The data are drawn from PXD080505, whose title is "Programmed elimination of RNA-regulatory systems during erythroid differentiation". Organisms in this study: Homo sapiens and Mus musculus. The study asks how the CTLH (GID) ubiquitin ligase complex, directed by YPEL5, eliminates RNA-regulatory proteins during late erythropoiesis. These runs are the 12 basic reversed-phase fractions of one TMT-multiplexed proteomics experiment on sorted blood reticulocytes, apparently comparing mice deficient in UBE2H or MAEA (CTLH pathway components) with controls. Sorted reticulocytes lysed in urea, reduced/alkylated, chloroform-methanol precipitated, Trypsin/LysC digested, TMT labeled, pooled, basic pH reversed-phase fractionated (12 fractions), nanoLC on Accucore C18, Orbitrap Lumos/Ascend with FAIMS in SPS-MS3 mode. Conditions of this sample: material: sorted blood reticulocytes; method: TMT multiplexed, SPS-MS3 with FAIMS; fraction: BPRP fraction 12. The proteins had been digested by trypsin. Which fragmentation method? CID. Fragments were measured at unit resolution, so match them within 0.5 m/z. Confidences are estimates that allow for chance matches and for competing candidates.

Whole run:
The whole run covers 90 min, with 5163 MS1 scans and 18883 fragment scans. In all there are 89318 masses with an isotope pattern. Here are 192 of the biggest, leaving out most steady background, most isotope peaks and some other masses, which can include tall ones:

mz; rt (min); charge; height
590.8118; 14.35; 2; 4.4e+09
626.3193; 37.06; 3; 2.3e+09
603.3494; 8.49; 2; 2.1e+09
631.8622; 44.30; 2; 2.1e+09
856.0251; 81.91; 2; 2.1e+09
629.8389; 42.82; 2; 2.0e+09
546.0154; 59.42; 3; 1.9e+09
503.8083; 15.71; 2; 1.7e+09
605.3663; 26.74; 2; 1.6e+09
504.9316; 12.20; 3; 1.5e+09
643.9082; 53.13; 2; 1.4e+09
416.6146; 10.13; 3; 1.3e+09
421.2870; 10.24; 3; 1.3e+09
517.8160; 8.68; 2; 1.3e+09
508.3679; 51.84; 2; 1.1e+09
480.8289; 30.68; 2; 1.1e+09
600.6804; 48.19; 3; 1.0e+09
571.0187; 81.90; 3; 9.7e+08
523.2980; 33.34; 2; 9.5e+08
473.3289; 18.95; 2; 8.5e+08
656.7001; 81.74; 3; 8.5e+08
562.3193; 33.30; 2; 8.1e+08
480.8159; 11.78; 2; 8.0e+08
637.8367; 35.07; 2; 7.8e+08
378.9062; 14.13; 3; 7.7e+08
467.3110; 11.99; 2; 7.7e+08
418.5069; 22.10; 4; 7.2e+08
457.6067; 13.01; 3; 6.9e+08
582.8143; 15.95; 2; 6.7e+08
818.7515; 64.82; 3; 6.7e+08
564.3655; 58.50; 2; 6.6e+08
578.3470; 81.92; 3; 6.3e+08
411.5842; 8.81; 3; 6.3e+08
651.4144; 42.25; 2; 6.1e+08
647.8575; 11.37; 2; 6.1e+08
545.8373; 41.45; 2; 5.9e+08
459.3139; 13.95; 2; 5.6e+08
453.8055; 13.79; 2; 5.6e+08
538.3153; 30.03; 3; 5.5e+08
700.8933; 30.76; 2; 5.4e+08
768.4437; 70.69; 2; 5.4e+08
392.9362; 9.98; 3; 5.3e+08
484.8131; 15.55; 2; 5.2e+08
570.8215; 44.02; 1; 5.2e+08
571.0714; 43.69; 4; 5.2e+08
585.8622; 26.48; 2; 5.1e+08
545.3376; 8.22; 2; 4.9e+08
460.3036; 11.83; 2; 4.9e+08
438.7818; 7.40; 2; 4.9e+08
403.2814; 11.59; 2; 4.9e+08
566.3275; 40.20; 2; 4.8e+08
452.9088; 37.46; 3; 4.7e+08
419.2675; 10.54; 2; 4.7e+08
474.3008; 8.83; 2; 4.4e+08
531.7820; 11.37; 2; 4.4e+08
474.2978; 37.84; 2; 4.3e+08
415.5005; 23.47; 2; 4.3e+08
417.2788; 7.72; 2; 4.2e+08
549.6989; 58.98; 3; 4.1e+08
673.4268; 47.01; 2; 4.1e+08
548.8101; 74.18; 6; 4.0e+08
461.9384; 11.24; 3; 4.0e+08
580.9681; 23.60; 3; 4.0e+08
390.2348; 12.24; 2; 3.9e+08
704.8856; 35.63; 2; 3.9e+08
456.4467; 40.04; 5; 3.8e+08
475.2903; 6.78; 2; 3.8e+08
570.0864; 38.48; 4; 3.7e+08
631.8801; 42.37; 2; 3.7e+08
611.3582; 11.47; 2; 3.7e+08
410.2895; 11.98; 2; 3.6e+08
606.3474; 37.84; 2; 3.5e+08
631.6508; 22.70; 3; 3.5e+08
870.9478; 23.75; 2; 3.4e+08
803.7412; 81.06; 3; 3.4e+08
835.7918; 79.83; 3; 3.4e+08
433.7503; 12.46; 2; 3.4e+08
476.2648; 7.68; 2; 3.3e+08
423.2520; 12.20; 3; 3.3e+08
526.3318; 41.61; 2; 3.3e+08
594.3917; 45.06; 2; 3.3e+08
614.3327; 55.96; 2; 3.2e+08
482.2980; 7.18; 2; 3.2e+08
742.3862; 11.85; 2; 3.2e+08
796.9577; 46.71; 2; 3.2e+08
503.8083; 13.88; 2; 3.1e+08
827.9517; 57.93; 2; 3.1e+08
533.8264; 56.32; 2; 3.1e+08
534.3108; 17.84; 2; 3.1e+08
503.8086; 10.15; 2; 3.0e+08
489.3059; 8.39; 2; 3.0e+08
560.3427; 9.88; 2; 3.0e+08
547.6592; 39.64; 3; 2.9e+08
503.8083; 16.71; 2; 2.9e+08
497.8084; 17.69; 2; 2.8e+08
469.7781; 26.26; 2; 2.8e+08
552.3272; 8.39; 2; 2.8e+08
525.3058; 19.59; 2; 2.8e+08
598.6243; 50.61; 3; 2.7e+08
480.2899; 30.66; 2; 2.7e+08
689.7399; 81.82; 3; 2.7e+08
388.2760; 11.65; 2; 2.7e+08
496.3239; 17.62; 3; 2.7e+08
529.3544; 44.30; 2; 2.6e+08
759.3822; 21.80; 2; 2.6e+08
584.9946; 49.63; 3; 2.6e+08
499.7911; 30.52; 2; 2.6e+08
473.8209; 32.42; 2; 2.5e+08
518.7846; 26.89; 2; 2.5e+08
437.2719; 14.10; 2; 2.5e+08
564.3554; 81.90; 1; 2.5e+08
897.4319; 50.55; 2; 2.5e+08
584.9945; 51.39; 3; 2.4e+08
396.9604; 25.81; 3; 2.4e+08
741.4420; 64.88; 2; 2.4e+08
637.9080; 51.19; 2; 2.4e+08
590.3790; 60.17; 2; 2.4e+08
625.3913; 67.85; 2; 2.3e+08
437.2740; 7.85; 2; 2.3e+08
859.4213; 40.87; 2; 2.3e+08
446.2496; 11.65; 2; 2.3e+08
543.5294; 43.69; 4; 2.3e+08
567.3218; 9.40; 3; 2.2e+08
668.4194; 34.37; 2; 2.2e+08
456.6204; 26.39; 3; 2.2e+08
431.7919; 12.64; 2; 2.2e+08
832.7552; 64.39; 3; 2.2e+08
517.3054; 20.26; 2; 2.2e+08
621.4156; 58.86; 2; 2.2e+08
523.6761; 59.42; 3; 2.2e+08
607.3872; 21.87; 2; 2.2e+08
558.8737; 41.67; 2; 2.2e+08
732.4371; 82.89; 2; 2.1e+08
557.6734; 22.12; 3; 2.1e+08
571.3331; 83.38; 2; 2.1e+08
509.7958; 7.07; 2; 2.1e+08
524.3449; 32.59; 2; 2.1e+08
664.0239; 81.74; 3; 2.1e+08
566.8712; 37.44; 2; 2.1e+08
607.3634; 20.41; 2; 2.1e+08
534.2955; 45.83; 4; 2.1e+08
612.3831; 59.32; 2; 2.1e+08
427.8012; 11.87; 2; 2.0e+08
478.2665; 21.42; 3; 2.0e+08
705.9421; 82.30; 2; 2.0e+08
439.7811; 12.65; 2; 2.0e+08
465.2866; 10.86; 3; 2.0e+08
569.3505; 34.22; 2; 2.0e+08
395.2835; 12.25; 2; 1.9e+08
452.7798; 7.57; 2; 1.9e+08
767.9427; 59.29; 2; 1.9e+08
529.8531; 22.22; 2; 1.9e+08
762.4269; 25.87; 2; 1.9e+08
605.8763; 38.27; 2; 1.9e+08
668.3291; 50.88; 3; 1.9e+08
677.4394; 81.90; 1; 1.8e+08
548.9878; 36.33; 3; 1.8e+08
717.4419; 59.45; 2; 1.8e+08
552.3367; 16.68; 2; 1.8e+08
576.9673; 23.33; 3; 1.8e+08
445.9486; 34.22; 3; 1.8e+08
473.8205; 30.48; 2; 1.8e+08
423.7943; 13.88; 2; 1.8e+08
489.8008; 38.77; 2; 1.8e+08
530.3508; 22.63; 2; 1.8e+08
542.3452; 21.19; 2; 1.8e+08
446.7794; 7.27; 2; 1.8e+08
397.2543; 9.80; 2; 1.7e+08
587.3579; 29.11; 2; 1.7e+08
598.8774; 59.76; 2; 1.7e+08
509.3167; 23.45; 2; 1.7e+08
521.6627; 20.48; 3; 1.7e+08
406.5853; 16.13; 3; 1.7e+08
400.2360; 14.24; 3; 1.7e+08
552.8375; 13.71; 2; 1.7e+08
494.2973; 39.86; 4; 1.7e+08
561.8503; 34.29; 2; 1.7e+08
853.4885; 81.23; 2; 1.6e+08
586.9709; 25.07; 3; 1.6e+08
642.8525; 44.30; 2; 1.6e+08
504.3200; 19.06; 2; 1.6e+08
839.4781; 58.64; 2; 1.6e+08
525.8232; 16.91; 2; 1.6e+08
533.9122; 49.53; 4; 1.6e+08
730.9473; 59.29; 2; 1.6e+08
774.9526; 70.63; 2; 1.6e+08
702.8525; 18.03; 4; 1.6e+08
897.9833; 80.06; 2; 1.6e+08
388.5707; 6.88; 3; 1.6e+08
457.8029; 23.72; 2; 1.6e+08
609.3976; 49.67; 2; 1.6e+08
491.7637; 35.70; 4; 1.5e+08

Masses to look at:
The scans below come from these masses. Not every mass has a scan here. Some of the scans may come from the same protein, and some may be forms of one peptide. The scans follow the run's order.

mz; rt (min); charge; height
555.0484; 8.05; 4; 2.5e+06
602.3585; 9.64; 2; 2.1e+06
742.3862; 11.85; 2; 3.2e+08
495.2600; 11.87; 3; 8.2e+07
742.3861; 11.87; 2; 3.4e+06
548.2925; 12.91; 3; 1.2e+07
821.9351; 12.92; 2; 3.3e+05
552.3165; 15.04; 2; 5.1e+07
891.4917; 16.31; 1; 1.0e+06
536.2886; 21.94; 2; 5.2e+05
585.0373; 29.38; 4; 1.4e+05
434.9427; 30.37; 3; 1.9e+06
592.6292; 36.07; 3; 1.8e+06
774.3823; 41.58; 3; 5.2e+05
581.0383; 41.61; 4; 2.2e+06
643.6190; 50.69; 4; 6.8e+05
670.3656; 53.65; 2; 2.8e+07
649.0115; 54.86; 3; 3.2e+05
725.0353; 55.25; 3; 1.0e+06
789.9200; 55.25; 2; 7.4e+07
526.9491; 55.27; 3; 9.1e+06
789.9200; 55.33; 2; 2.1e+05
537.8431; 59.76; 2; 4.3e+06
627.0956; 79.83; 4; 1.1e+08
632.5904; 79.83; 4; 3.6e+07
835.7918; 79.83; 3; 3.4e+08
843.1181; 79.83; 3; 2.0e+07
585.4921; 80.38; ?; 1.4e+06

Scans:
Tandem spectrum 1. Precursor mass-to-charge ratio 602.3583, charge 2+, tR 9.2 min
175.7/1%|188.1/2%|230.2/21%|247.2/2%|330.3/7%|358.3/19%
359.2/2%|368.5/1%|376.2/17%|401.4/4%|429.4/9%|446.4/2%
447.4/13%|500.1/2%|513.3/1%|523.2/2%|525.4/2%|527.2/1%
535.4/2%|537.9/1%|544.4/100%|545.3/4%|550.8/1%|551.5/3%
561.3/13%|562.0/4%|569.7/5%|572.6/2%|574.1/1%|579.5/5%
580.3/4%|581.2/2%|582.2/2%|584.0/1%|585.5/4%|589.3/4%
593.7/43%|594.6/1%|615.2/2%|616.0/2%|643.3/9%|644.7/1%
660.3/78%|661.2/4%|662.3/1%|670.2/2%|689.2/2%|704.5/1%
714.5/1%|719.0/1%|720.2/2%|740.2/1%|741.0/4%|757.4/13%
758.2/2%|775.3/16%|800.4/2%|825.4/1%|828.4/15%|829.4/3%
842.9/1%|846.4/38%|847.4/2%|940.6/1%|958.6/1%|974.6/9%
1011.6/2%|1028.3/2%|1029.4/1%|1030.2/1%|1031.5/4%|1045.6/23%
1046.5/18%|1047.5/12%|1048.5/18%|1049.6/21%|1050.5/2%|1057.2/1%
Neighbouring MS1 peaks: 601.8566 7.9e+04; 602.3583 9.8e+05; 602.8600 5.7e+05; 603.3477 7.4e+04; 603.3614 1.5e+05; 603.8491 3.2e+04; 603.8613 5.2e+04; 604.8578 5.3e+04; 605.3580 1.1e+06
Best match: [TMT6plex]-QADVNAK[TMT6plex]
Reliability: near certain
Protein: Ankyrin-1 (Ank1, Q02357)
Annotated peaks:
330.3: a1
358.3: b1 or y1-H2O
376.2: y1
401.4: a2
429.4: b2 or y2-H2O
447.4: y2
544.4: b3
545.3: b3 isotope
561.3: y3
593.7: precursor-H2O^2+
643.3: b4
660.3: y4
661.2: y4 isotope
757.4: b5
775.3: y5
800.4: a6
828.4: b6
846.4: y6
847.4: y6 isotope

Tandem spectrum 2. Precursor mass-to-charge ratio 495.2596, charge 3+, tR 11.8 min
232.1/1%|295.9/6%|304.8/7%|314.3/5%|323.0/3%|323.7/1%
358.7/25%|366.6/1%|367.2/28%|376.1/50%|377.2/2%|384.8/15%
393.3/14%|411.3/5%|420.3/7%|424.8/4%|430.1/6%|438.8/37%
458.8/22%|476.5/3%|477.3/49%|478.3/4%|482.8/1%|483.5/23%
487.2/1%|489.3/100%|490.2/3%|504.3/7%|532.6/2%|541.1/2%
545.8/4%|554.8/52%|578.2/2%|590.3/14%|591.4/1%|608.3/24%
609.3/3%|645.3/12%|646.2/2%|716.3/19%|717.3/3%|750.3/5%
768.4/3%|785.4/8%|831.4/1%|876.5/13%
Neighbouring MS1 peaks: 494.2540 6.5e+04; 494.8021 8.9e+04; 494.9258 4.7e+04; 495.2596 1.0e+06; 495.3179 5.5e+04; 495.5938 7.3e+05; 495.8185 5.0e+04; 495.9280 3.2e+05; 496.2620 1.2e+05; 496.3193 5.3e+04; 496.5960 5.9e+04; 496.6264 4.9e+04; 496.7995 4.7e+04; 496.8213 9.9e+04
Best match: [TMT6plex]-EASQAC[Carbamidomethyl]MTK[TMT6plex]
Reliability: near certain
Protein: Ankyrin-1 (Ank1, Q02357)
Annotated peaks:
304.8: y3^2+
314.3: b4-H2O^2+
358.7: b5^2+
376.1: y1
377.2: y1 isotope
384.8: y4^2+
411.3: y5-H2O^2+
420.3: y5^2+
430.1: b2
438.8: b6^2+
477.3: y2
478.3: y2 isotope
504.3: b7^2+
545.8: b8-H2O^2+
554.8: b8^2+
590.3: y3-H2O
591.4: y3-H2O isotope
608.3: y3
609.3: y3 isotope
645.3: b4
646.2: b4 isotope
716.3: b5
717.3: b5 isotope
750.3: y4-H2O
768.4: y4
876.5: b6

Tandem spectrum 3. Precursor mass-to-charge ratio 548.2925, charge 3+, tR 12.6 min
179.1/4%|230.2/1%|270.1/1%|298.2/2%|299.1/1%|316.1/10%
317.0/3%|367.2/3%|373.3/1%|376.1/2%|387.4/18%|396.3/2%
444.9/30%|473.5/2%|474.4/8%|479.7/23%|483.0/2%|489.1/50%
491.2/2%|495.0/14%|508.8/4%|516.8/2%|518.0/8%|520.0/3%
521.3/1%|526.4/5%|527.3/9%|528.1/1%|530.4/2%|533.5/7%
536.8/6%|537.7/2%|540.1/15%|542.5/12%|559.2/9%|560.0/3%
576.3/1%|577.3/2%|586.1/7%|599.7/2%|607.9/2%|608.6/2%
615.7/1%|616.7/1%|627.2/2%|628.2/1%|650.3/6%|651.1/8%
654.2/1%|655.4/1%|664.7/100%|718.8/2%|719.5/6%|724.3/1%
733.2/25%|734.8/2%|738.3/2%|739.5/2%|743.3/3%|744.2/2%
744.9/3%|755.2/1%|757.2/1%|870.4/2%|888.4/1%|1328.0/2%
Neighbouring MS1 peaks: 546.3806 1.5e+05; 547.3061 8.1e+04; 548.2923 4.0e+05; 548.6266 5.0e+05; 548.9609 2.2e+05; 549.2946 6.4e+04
Best match: [TMT6plex]-AK[TMT6plex]DDQTPLHC[Carbamidomethyl]
Reliability: near certain
Protein: Ankyrin-1 (Ank1, Q02357)
Annotated peaks:
179.1: y1
316.1: y2
387.4: b3^2+
444.9: b4^2+
489.1: b9^3+
508.8: b5^2+
526.4: y4
542.5: precursor-H2O^3+
559.2: b6^2+
664.7: b8^2+
733.2: b9^2+
738.3: y6-NH3
870.4: y7

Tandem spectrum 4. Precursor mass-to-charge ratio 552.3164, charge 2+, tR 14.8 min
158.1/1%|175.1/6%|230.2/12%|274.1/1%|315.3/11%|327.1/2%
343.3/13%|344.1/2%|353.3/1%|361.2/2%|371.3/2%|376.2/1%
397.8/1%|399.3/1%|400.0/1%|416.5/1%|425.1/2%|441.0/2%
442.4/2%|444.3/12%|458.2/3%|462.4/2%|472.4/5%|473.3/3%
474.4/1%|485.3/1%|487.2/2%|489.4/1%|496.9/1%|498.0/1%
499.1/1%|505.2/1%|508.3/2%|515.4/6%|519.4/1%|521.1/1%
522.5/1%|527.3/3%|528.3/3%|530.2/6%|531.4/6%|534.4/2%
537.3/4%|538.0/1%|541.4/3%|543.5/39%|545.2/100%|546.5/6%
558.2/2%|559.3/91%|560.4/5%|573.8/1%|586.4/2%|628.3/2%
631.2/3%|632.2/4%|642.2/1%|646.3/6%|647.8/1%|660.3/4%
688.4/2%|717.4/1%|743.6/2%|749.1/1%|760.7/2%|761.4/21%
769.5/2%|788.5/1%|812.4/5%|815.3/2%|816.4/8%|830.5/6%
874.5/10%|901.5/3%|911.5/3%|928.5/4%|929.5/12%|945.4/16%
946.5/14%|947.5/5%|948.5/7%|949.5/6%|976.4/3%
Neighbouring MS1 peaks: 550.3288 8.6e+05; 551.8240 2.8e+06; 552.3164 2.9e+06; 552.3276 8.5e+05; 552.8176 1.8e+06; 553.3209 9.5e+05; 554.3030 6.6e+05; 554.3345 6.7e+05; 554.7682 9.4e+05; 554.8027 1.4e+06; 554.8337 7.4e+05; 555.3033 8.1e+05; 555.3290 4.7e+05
Best match: [TMT6plex]-ITDSPSVR
Reliability: near certain
Protein: Ankyrin-1 (Ank1, Q02357)
Annotated peaks:
175.1: y1
315.3: a1
343.3: b1
361.2: y3
444.3: b2
458.2: y4
527.3: y5-H2O
528.3: y5-NH3
531.4: a3
541.4: b3-H2O
543.5: precursor-H2O^2+
545.2: y5
559.3: b3
560.4: b3 isotope
646.3: b4
660.3: y6
761.4: y7
812.4: b6-H2O
830.5: b6
901.5: a7
911.5: b7-H2O
929.5: b7

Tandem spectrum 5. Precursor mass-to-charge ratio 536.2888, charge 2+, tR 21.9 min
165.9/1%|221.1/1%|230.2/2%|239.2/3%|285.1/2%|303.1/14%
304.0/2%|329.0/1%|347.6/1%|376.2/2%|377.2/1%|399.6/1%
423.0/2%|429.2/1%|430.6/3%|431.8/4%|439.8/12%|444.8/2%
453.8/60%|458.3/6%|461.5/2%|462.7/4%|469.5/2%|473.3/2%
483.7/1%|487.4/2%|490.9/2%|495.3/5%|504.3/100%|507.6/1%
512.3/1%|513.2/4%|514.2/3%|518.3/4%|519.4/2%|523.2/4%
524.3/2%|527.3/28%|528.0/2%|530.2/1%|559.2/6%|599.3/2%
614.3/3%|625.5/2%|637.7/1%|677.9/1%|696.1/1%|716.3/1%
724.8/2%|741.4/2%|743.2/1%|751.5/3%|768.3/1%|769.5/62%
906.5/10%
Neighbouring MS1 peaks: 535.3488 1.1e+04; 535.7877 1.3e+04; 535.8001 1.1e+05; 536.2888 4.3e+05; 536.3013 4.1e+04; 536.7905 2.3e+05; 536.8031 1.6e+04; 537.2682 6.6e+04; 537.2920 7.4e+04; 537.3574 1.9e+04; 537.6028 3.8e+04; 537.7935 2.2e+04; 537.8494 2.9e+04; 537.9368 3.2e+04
Best match: [TMT6plex]-VETPLHM[Oxidation]
Reliability: near certain
Protein: Ankyrin-1 (Ank1, Q02357)
Annotated peaks:
303.1: y2
453.8: b6^2+
458.3: b2
495.3: y4-H2O
513.2: y4
527.3: precursor-H2O^2+
559.2: b3
614.3: y5
751.5: b5-H2O
769.5: b5
906.5: b6

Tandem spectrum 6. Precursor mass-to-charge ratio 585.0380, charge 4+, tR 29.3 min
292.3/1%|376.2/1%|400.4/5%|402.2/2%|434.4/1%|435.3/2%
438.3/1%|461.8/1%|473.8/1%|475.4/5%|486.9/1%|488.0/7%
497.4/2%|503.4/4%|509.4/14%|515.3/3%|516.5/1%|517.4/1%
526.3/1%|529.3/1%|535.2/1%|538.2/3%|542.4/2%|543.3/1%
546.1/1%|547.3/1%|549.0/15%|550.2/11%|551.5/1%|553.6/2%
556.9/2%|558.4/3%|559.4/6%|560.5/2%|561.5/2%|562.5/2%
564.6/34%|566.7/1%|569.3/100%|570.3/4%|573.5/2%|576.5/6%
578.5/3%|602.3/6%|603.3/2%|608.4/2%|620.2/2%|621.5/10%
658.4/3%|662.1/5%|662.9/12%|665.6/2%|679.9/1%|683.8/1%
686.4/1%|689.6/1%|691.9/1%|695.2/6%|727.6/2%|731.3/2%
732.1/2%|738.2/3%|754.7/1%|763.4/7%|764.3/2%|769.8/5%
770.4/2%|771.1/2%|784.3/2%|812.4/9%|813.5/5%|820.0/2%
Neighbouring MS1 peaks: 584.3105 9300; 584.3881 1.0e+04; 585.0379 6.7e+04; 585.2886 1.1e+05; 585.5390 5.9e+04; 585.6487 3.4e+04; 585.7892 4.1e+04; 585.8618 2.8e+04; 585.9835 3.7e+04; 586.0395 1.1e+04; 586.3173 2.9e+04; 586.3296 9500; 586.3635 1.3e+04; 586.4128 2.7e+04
Best match: [TMT6plex]-N[Deamidated]GLSPIHM[Oxidation]AAQGDHLDC[Carbamidomethyl]VR
Reliability: near certain
Protein: Ankyrin-1 (Ank1, Q02357)
Annotated peaks:
509.4: y13^3+
515.3: b3
549.0: y4
621.5: y11^2+
662.1: y5
763.4: y13^2+
769.8: b13^2+
812.4: b6
813.5: b6 isotope

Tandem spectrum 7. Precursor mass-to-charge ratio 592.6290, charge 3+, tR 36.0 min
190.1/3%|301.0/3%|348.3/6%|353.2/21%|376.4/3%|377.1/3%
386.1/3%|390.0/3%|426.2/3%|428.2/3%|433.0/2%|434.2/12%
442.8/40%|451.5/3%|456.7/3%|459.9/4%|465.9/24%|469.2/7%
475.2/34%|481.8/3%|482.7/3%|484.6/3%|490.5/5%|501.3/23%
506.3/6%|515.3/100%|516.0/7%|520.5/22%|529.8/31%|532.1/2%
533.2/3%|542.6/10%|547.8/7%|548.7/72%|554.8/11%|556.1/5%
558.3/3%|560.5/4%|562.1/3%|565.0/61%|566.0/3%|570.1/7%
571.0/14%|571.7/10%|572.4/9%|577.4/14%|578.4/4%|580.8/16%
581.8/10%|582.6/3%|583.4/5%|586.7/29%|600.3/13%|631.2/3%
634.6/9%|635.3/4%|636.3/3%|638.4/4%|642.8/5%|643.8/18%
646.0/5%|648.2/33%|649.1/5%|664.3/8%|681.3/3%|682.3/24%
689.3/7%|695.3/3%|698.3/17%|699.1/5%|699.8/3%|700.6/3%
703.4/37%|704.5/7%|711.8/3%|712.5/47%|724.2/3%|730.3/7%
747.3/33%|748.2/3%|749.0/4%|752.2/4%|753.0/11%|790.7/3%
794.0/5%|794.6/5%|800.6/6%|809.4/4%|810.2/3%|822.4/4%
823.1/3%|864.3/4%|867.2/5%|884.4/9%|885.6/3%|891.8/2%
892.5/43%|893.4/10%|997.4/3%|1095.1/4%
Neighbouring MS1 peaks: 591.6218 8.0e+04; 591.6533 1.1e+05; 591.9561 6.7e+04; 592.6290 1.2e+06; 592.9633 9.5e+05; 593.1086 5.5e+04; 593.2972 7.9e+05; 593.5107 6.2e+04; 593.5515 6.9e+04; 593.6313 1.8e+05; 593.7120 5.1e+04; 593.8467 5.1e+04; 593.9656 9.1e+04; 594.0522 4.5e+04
Best match: [TMT6plex]-MGYTPLHVASHYGN
Reliability: near certain
Protein: Ankyrin-1 (Ank1, Q02357)
Annotated peaks:
190.1: y2
353.2: y3
442.8: y8^2+
475.2: b11^3+
515.3: b7^2+
529.8: b12^3+
547.8: y10^2+
548.7: b13^3+
565.0: b8^2+
577.4: y5
578.4: y5 isotope
586.7: precursor-H2O^3+
600.3: b9^2+
643.8: b10^2+
648.2: y6
649.1: y6 isotope
664.3: b4-H2O
682.3: b4
703.4: b11-H2O^2+
712.5: b11^2+
747.3: y7
748.2: y7 isotope
884.4: y8
892.5: b6
893.4: b6 isotope

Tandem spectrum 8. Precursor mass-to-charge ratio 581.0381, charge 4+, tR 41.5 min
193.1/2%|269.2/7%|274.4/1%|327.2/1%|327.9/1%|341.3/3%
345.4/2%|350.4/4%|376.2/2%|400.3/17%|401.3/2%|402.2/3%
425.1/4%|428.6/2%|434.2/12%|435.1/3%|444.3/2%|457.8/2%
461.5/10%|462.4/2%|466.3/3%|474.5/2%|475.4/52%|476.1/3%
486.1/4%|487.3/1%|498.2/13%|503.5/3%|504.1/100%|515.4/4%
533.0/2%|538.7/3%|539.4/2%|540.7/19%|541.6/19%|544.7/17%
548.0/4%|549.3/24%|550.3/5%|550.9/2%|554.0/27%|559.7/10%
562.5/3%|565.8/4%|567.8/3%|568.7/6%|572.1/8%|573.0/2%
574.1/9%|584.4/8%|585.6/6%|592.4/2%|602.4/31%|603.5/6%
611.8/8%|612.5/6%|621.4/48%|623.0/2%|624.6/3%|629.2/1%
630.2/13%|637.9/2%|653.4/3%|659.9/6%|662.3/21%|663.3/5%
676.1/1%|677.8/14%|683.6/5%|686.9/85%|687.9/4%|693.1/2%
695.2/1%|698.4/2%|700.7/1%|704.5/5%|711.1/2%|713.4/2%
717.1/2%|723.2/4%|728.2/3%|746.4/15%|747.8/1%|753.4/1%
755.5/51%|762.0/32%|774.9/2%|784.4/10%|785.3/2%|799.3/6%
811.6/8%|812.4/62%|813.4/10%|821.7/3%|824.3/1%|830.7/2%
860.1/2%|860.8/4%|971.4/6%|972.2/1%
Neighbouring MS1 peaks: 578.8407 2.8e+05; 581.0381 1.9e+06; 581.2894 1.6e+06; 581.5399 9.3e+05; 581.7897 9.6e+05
Against scan 6, the neutral mass is about 16.00 Da lighter. Shared peaks include that scan's b3, b6, y4, y5 and y11^2+. Moved by the same mass, divided by the ion's charge: that scan's b13^2+ to 762.0, y13^2+ to 755.5, y13^3+ to 504.1.
Best match: [TMT6plex]-N[Deamidated]GLSPIHMAAQGDHLDC[Carbamidomethyl]VR
Reliability: near certain
Protein: Ankyrin-1 (Ank1, Q02357)
Annotated peaks:
400.3: y6^2+
402.2: b2
434.2: y3
435.1: y3 isotope
475.4: b7^2+
504.1: y13^3+
515.4: b3
540.7: b8^2+
549.3: y4
554.0: b14^3+
574.1: y15^3+
584.4: b4-H2O
602.4: b4
603.5: b4 isotope
611.8: b10^2+
621.4: y11^2+
630.2: b16^3+
662.3: y5
663.3: y5 isotope
686.9: y12^2+
746.4: y13-H2O^2+
755.5: y13^2+
762.0: b13^2+
784.4: a6
799.3: y6
811.6: y14^2+
812.4: b6
813.4: b6 isotope
971.4: y8
972.2: y8 isotope

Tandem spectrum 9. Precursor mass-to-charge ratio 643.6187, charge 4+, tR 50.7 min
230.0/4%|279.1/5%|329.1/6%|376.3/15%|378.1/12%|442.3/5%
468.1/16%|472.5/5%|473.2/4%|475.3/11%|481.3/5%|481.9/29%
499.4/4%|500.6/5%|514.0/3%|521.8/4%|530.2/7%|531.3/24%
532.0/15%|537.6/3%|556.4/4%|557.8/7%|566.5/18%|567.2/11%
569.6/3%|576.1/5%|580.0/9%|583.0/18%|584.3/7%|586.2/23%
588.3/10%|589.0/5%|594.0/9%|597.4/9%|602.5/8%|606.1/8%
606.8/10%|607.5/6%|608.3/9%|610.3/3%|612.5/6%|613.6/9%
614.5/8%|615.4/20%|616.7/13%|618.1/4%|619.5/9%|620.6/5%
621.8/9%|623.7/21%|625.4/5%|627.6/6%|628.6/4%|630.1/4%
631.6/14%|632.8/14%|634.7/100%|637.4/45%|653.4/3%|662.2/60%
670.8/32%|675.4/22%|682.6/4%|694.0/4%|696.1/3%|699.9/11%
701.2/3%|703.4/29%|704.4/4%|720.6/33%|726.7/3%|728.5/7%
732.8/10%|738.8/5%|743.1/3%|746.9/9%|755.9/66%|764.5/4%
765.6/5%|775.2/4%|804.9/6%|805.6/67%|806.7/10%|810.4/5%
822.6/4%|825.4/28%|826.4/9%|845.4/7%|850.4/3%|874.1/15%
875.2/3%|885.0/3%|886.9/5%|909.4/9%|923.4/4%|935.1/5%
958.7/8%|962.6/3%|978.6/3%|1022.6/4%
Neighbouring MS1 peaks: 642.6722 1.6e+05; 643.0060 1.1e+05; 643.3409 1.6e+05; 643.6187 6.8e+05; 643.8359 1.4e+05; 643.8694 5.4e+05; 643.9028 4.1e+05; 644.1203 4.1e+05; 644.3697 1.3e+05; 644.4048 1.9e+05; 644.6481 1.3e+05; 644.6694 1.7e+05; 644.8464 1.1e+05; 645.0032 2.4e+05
Best match: unidentified

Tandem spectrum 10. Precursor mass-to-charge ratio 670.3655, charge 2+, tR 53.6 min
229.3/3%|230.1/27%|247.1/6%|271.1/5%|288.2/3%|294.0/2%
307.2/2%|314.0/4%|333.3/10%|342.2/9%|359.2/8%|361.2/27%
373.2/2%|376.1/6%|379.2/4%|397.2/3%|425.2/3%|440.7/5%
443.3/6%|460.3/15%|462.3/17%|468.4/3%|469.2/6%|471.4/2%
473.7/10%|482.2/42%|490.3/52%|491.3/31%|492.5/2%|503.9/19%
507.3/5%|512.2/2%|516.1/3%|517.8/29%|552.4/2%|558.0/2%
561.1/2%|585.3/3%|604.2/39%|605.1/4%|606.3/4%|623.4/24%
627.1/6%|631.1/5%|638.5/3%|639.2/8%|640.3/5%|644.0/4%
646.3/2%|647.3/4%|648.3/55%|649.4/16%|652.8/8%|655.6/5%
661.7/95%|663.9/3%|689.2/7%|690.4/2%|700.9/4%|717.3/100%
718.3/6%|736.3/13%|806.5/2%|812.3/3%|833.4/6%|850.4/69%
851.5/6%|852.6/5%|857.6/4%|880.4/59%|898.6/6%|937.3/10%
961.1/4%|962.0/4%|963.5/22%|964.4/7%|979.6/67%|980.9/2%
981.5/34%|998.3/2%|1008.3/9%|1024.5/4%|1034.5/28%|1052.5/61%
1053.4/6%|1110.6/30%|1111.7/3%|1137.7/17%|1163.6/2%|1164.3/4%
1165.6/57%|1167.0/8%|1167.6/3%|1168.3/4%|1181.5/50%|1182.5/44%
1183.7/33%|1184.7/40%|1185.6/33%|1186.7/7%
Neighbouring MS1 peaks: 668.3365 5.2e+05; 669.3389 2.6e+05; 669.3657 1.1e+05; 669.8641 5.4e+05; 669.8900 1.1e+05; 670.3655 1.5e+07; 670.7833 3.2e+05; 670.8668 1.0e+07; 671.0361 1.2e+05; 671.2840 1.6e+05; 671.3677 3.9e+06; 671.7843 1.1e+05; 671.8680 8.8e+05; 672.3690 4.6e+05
Best match: [TMT6plex]-MENLYTALR
Reliability: near certain
Protein: Ankyrin-1 (Ank1, Q02357)
Annotated peaks:
271.1: y2-NH3
288.2: y2
333.3: a1
342.2: y3-NH3
359.2: y3
361.2: b1
443.3: y4-NH3
460.3: y4
462.3: a2
490.3: b2
604.2: b3
605.1: b3 isotope
606.3: y5-NH3
623.4: y5
661.7: precursor-H2O^2+
717.3: b4
736.3: y6
833.4: y7-NH3
850.4: y7
851.5: y7 isotope
880.4: b5
963.5: b6-H2O
979.6: y8
981.5: b6
1034.5: b7-H2O
1052.5: b7
1053.4: b7 isotope
1165.6: b8

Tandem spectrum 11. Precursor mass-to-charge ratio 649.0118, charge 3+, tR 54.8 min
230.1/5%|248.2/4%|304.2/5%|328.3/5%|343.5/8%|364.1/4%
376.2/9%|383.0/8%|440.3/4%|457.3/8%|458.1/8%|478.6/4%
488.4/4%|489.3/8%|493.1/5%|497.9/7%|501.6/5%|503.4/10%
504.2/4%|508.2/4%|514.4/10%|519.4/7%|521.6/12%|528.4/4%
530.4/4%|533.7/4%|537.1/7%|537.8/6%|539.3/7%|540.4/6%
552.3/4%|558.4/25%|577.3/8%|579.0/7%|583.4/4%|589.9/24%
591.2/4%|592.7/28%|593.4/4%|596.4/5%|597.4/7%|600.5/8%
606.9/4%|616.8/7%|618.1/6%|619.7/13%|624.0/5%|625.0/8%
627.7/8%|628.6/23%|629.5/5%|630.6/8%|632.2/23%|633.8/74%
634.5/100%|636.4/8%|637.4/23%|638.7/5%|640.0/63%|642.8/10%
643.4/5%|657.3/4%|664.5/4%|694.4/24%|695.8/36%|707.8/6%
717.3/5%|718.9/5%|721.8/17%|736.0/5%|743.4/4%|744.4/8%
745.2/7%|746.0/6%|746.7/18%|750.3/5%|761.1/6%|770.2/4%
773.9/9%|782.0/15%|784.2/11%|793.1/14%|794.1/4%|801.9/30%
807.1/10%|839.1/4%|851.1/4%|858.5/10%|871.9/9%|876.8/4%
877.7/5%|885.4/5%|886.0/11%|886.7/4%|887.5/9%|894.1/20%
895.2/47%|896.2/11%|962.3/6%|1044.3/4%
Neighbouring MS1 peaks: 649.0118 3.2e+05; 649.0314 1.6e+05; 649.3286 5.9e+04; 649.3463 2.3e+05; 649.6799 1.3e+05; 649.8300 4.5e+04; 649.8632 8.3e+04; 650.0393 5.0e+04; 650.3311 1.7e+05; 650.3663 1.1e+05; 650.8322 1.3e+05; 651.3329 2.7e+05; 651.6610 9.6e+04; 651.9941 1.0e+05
Best match: no confident match

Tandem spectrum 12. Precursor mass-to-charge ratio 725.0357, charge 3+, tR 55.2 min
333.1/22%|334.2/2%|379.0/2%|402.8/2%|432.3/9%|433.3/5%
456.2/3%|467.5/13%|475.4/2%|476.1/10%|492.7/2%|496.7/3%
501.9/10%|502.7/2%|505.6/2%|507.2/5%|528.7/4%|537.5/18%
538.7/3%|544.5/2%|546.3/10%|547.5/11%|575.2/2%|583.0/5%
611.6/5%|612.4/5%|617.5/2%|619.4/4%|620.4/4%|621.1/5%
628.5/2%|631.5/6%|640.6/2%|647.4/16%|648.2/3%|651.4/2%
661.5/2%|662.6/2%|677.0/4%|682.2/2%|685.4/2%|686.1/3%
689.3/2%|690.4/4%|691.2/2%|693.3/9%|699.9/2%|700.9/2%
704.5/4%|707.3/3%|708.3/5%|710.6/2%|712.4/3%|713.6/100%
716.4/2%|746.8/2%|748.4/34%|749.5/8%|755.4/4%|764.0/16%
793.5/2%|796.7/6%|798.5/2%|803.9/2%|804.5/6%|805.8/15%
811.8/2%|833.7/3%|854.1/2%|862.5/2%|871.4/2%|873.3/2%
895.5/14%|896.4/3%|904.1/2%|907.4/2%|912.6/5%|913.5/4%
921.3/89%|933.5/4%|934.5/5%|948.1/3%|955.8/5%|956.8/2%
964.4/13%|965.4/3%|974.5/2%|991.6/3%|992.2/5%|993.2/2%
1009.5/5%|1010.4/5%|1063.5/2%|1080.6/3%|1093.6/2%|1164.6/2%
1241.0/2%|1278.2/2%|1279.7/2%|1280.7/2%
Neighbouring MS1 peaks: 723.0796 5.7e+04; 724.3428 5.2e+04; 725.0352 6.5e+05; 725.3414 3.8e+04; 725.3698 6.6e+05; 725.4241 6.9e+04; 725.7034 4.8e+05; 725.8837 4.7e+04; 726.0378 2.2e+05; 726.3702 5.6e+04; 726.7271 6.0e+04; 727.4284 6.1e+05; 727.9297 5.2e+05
Best match: [TMT6plex]-LIYANEC[Carbamidomethyl]ANFTTNVSAR
Reliability: near certain
Protein: Ankyrin-1 (Ank1, Q02357)
Annotated peaks:
333.1: y3
432.3: y4
467.5: b6^2+
546.3: y5
547.5: b7^2+
619.4: b3
647.4: y6
648.2: y6 isotope
690.4: b4
691.2: b4 isotope
713.6: b10^2+
748.4: y7
749.5: y7 isotope
764.0: b11^2+
804.5: b5
871.4: b13^2+
895.5: y8
896.4: y8 isotope
921.3: b14^2+
933.5: b6
964.4: b15^2+
1009.5: y9
1080.6: y10
1093.6: b7
1164.6: b8

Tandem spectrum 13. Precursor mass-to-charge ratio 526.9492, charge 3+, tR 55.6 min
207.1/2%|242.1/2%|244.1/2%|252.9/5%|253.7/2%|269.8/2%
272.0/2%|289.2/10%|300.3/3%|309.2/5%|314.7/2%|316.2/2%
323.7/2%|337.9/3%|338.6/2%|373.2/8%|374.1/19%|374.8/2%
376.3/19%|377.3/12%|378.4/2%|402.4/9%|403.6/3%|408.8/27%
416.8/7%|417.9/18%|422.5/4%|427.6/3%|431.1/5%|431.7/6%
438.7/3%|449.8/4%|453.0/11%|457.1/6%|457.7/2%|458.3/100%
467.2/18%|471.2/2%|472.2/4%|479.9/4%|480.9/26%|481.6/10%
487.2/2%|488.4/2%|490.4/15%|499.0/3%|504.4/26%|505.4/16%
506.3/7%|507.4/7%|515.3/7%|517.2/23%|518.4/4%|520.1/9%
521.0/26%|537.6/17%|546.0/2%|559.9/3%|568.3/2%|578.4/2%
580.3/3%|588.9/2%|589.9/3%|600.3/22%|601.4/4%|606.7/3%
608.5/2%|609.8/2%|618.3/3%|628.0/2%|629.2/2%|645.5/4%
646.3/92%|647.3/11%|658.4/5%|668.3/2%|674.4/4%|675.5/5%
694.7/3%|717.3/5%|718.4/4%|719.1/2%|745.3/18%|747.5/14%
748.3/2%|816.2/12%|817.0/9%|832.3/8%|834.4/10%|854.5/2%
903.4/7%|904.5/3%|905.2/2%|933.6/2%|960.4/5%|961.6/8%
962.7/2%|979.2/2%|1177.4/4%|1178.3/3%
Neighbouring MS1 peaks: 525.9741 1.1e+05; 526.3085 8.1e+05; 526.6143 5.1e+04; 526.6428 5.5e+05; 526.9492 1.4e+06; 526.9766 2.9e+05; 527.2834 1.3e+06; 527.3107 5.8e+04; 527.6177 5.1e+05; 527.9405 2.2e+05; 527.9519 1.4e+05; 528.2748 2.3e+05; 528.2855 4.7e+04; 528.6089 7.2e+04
Best match: [TMT6plex]-ELQFSVEDINR
Reliability: near certain
Protein: Ankyrin-1 (Ank1, Q02357)
Annotated peaks:
289.2: y2
373.2: y6^2+
374.1: b4^2+
402.4: y3
408.8: b5-H2O^2+
416.8: y7^2+
417.9: b5^2+
458.3: b6-H2O^2+
467.2: b6^2+
472.2: b2
490.4: y8^2+
517.2: y4
521.0: precursor-H2O^3+
600.3: b3
601.4: b3 isotope
646.3: y5
647.3: y5 isotope
745.3: y6
747.5: b4
748.3: b4 isotope
832.3: y7
834.4: b5
933.6: b6
1177.4: b8
1178.3: b8 isotope

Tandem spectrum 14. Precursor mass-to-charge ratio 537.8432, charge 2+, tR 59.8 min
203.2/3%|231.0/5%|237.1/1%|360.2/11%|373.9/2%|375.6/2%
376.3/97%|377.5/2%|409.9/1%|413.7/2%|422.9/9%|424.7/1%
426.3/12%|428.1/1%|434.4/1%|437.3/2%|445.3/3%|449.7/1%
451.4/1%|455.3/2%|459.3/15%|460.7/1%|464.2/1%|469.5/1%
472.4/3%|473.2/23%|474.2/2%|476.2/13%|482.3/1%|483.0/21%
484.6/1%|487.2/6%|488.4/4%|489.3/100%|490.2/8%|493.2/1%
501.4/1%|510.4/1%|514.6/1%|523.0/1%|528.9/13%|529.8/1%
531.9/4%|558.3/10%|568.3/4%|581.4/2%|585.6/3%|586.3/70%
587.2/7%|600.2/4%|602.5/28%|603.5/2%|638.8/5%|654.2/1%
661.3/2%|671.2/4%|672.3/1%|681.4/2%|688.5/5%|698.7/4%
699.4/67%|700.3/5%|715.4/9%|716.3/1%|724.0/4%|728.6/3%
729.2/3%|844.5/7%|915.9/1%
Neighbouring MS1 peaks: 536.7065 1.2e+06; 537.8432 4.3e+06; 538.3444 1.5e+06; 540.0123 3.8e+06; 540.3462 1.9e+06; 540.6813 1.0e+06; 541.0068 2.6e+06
Best match: VMELLLK[TMT6plex]
Reliability: near certain
Protein: Ankyrin-1 (Ank1, Q02357) (or a close relative)
Annotated peaks:
203.2: a2
231.0: b2
360.2: b3
376.3: y1
422.9: y5^2+
445.3: a4
455.3: b4-H2O
473.2: b4
474.2: b4 isotope
489.3: y2
490.2: y2 isotope
528.9: precursor-H2O^2+
558.3: a5
568.3: b5-H2O
586.3: b5
587.2: b5 isotope
602.5: y3
603.5: y3 isotope
699.4: b6
700.3: b6 isotope
715.4: y4
716.3: y4 isotope
844.5: y5

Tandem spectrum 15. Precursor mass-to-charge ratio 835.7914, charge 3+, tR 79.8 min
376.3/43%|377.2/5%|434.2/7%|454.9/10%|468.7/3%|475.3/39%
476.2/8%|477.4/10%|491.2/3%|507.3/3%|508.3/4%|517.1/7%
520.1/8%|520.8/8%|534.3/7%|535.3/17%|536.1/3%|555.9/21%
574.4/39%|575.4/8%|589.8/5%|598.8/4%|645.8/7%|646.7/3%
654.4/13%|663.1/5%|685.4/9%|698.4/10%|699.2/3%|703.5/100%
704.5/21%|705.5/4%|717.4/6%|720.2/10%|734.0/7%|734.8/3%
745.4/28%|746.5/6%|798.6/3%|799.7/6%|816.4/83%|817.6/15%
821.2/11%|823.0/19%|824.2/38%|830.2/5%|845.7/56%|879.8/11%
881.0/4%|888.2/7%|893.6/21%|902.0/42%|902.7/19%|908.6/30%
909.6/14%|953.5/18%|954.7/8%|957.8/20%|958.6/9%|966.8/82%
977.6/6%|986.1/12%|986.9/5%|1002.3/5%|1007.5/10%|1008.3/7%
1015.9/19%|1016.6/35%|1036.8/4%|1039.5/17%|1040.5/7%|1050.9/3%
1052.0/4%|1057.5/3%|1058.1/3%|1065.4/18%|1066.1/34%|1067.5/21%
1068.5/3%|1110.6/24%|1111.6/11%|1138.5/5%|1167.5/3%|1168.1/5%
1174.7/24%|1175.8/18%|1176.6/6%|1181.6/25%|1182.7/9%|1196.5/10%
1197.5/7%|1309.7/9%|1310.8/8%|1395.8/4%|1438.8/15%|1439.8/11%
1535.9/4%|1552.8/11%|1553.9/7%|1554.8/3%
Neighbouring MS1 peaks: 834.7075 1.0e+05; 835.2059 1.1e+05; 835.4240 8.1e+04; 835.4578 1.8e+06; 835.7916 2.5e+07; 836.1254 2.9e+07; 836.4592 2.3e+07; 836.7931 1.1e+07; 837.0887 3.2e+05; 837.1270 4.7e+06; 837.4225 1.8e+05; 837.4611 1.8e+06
Best match: [TMT6plex]-GFTPLYMAAQENHLEVVK[TMT6plex]
Reliability: near certain
Protein: Ankyrin-1 (Ank1, Q02357) (or a close relative)
Annotated peaks:
376.3: y1
377.2: y1 isotope
434.2: b2
454.9: b6^2+
475.3: y2
476.2: y2 isotope
477.4: y6^2+
507.3: a3
534.3: y7^2+
535.3: b3
536.1: b3 isotope
555.9: b8^2+
574.4: y3
575.4: y3 isotope
654.4: y9-NH3^2+ or y9-H2O^2+
663.1: y9^2+
685.4: y4-H2O
698.4: y10^2+
703.5: y4
704.5: y4 isotope
717.4: a5
720.2: b11^2+
734.0: y11^2+
745.4: b5
746.5: b5 isotope
798.6: y5-H2O
816.4: y5
845.7: b13^2+
902.0: b14^2+
908.6: b6
909.6: b6 isotope
953.5: y6
954.7: y6 isotope
966.8: b15^2+
986.1: y15^2+
1015.9: b16^2+
1039.5: b7
1040.5: b7 isotope
1065.4: b17^2+
1067.5: y7
1068.5: y7 isotope
1110.6: b8
1111.6: b8 isotope
1181.6: b9
1182.7: b9 isotope
1196.5: y8
1197.5: y8 isotope
1309.7: b10
1310.8: b10 isotope
1395.8: y10
1438.8: b11
1439.8: b11 isotope
1552.8: b12
1553.9: b12 isotope

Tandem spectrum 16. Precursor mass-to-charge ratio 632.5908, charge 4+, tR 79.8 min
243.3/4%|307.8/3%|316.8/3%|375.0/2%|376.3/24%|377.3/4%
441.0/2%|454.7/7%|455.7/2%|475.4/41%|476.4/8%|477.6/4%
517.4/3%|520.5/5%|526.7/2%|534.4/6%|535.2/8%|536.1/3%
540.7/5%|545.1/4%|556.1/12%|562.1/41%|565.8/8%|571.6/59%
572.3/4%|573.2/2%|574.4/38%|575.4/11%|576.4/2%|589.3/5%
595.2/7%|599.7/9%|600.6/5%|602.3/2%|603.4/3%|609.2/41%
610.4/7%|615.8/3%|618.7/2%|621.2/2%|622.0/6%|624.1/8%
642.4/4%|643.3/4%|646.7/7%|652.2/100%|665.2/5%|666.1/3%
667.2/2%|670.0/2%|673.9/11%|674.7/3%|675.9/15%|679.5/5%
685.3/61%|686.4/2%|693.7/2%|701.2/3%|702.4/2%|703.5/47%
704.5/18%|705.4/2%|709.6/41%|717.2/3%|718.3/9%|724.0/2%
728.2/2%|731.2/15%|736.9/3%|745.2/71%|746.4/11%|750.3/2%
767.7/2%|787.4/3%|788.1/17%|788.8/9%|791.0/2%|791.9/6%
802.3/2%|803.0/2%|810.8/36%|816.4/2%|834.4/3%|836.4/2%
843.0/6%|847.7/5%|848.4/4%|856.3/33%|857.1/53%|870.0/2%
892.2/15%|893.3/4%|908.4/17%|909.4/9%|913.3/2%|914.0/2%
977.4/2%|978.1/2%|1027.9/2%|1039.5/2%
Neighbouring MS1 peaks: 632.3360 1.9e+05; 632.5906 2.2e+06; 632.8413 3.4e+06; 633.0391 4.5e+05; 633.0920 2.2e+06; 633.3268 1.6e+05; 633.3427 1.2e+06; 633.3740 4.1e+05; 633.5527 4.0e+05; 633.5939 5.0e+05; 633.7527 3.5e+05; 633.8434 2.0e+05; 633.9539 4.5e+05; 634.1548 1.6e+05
Against scan 15, this peptide measures about 21.98 Da heavier. Recurring here: scan 15's b3, b6, b8^2+, y1, y2, y3, y4 and y5. Moved by the same mass, divided by the ion's charge: scan 15's b11^2+ to 731.2, b13^2+ to 856.3, y9^2+ to 673.9, y10^2+ to 709.6, y11^2+ to 745.2.
Best match: [TMT6plex]-GFTPLYMAAQENHLEVVK[TMT6plex] and a sodium ion in place of a proton (+21.982 Da), position not fixed by the fragments
Reliability: very likely
Protein: Ankyrin-1 (Ank1, Q02357) (or a close relative)
Annotated peaks:
376.3: y1
377.3: y1 isotope
475.4: y2
476.4: y2 isotope
535.2: b3
536.1: b3 isotope
556.1: b8^2+
574.4: y3
575.4: y3 isotope
673.9: y9^2+
703.5: y4
704.5: y4 isotope
709.6: y10^2+
731.2: b11^2+
745.2: y11^2+
788.1: b12^2+
810.8: y12^2+
816.4: y5
856.3: b13^2+
892.2: y13^2+
908.4: b6
909.4: b6 isotope

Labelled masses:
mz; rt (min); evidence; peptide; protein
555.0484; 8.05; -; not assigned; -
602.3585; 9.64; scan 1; [TMT6plex]-QADVNAK[TMT6plex]; Ank1
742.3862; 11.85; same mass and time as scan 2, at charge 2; [TMT6plex]-EASQAC[Carbamidomethyl]MTK[TMT6plex]; Ank1
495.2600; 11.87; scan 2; [TMT6plex]-EASQAC[Carbamidomethyl]MTK[TMT6plex]; Ank1
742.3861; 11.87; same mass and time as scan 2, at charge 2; [TMT6plex]-EASQAC[Carbamidomethyl]MTK[TMT6plex]; Ank1
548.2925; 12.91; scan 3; [TMT6plex]-AK[TMT6plex]DDQTPLHC[Carbamidomethyl]; Ank1
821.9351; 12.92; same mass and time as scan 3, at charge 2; [TMT6plex]-AK[TMT6plex]DDQTPLHC[Carbamidomethyl]; Ank1
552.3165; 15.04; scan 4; [TMT6plex]-ITDSPSVR; Ank1
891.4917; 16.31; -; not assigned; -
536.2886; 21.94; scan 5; [TMT6plex]-VETPLHM[Oxidation]; Ank1
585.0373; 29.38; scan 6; [TMT6plex]-N[Deamidated]GLSPIHM[Oxidation]AAQGDHLDC[Carbamidomethyl]VR; Ank1
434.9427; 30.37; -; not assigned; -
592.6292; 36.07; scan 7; [TMT6plex]-MGYTPLHVASHYGN; Ank1
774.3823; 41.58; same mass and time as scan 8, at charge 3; [TMT6plex]-N[Deamidated]GLSPIHMAAQGDHLDC[Carbamidomethyl]VR; Ank1
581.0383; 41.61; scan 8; [TMT6plex]-N[Deamidated]GLSPIHMAAQGDHLDC[Carbamidomethyl]VR; Ank1
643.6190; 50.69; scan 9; not assigned; -
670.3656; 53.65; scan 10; [TMT6plex]-MENLYTALR; Ank1
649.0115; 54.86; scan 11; not assigned; -
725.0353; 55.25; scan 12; [TMT6plex]-LIYANEC[Carbamidomethyl]ANFTTNVSAR; Ank1
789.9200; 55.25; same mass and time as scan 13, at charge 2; [TMT6plex]-ELQFSVEDINR; Ank1
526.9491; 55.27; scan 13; [TMT6plex]-ELQFSVEDINR; Ank1
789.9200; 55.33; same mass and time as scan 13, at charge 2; [TMT6plex]-ELQFSVEDINR; Ank1
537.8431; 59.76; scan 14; VMELLLK[TMT6plex]; Ank1 (or a close relative)
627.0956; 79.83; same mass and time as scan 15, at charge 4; [TMT6plex]-GFTPLYMAAQENHLEVVK[TMT6plex]; Ank1 (or a close relative)
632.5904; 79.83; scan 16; [TMT6plex]-GFTPLYMAAQENHLEVVK[TMT6plex] and a sodium ion in place of a proton (+21.982 Da), position not fixed by the fragments; Ank1 (or a close relative)
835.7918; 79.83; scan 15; [TMT6plex]-GFTPLYMAAQENHLEVVK[TMT6plex]; Ank1 (or a close relative)
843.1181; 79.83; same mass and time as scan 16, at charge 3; [TMT6plex]-GFTPLYMAAQENHLEVVK[TMT6plex] with a sodium ion in place of a proton (+21.982 Da) (unlocalised); Ank1 (or a close relative)
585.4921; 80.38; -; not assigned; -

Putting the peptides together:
- Scans 1, 2, 3, 4, 5, 6, 7, 8, 10, 12, 13, 14, 15 and 16: 12 peptides of Ankyrin-1 (Ank1, Q02357). These scans cover residues 107-124, 300-318, 382-388, 433-439, 463-472, 522-530, 696-709, 720-726, 1190-1206, 1420-1430, 1460-1468 and 1672-1679 of its 1862 residues. 2 of the peptides could also come from a close relative.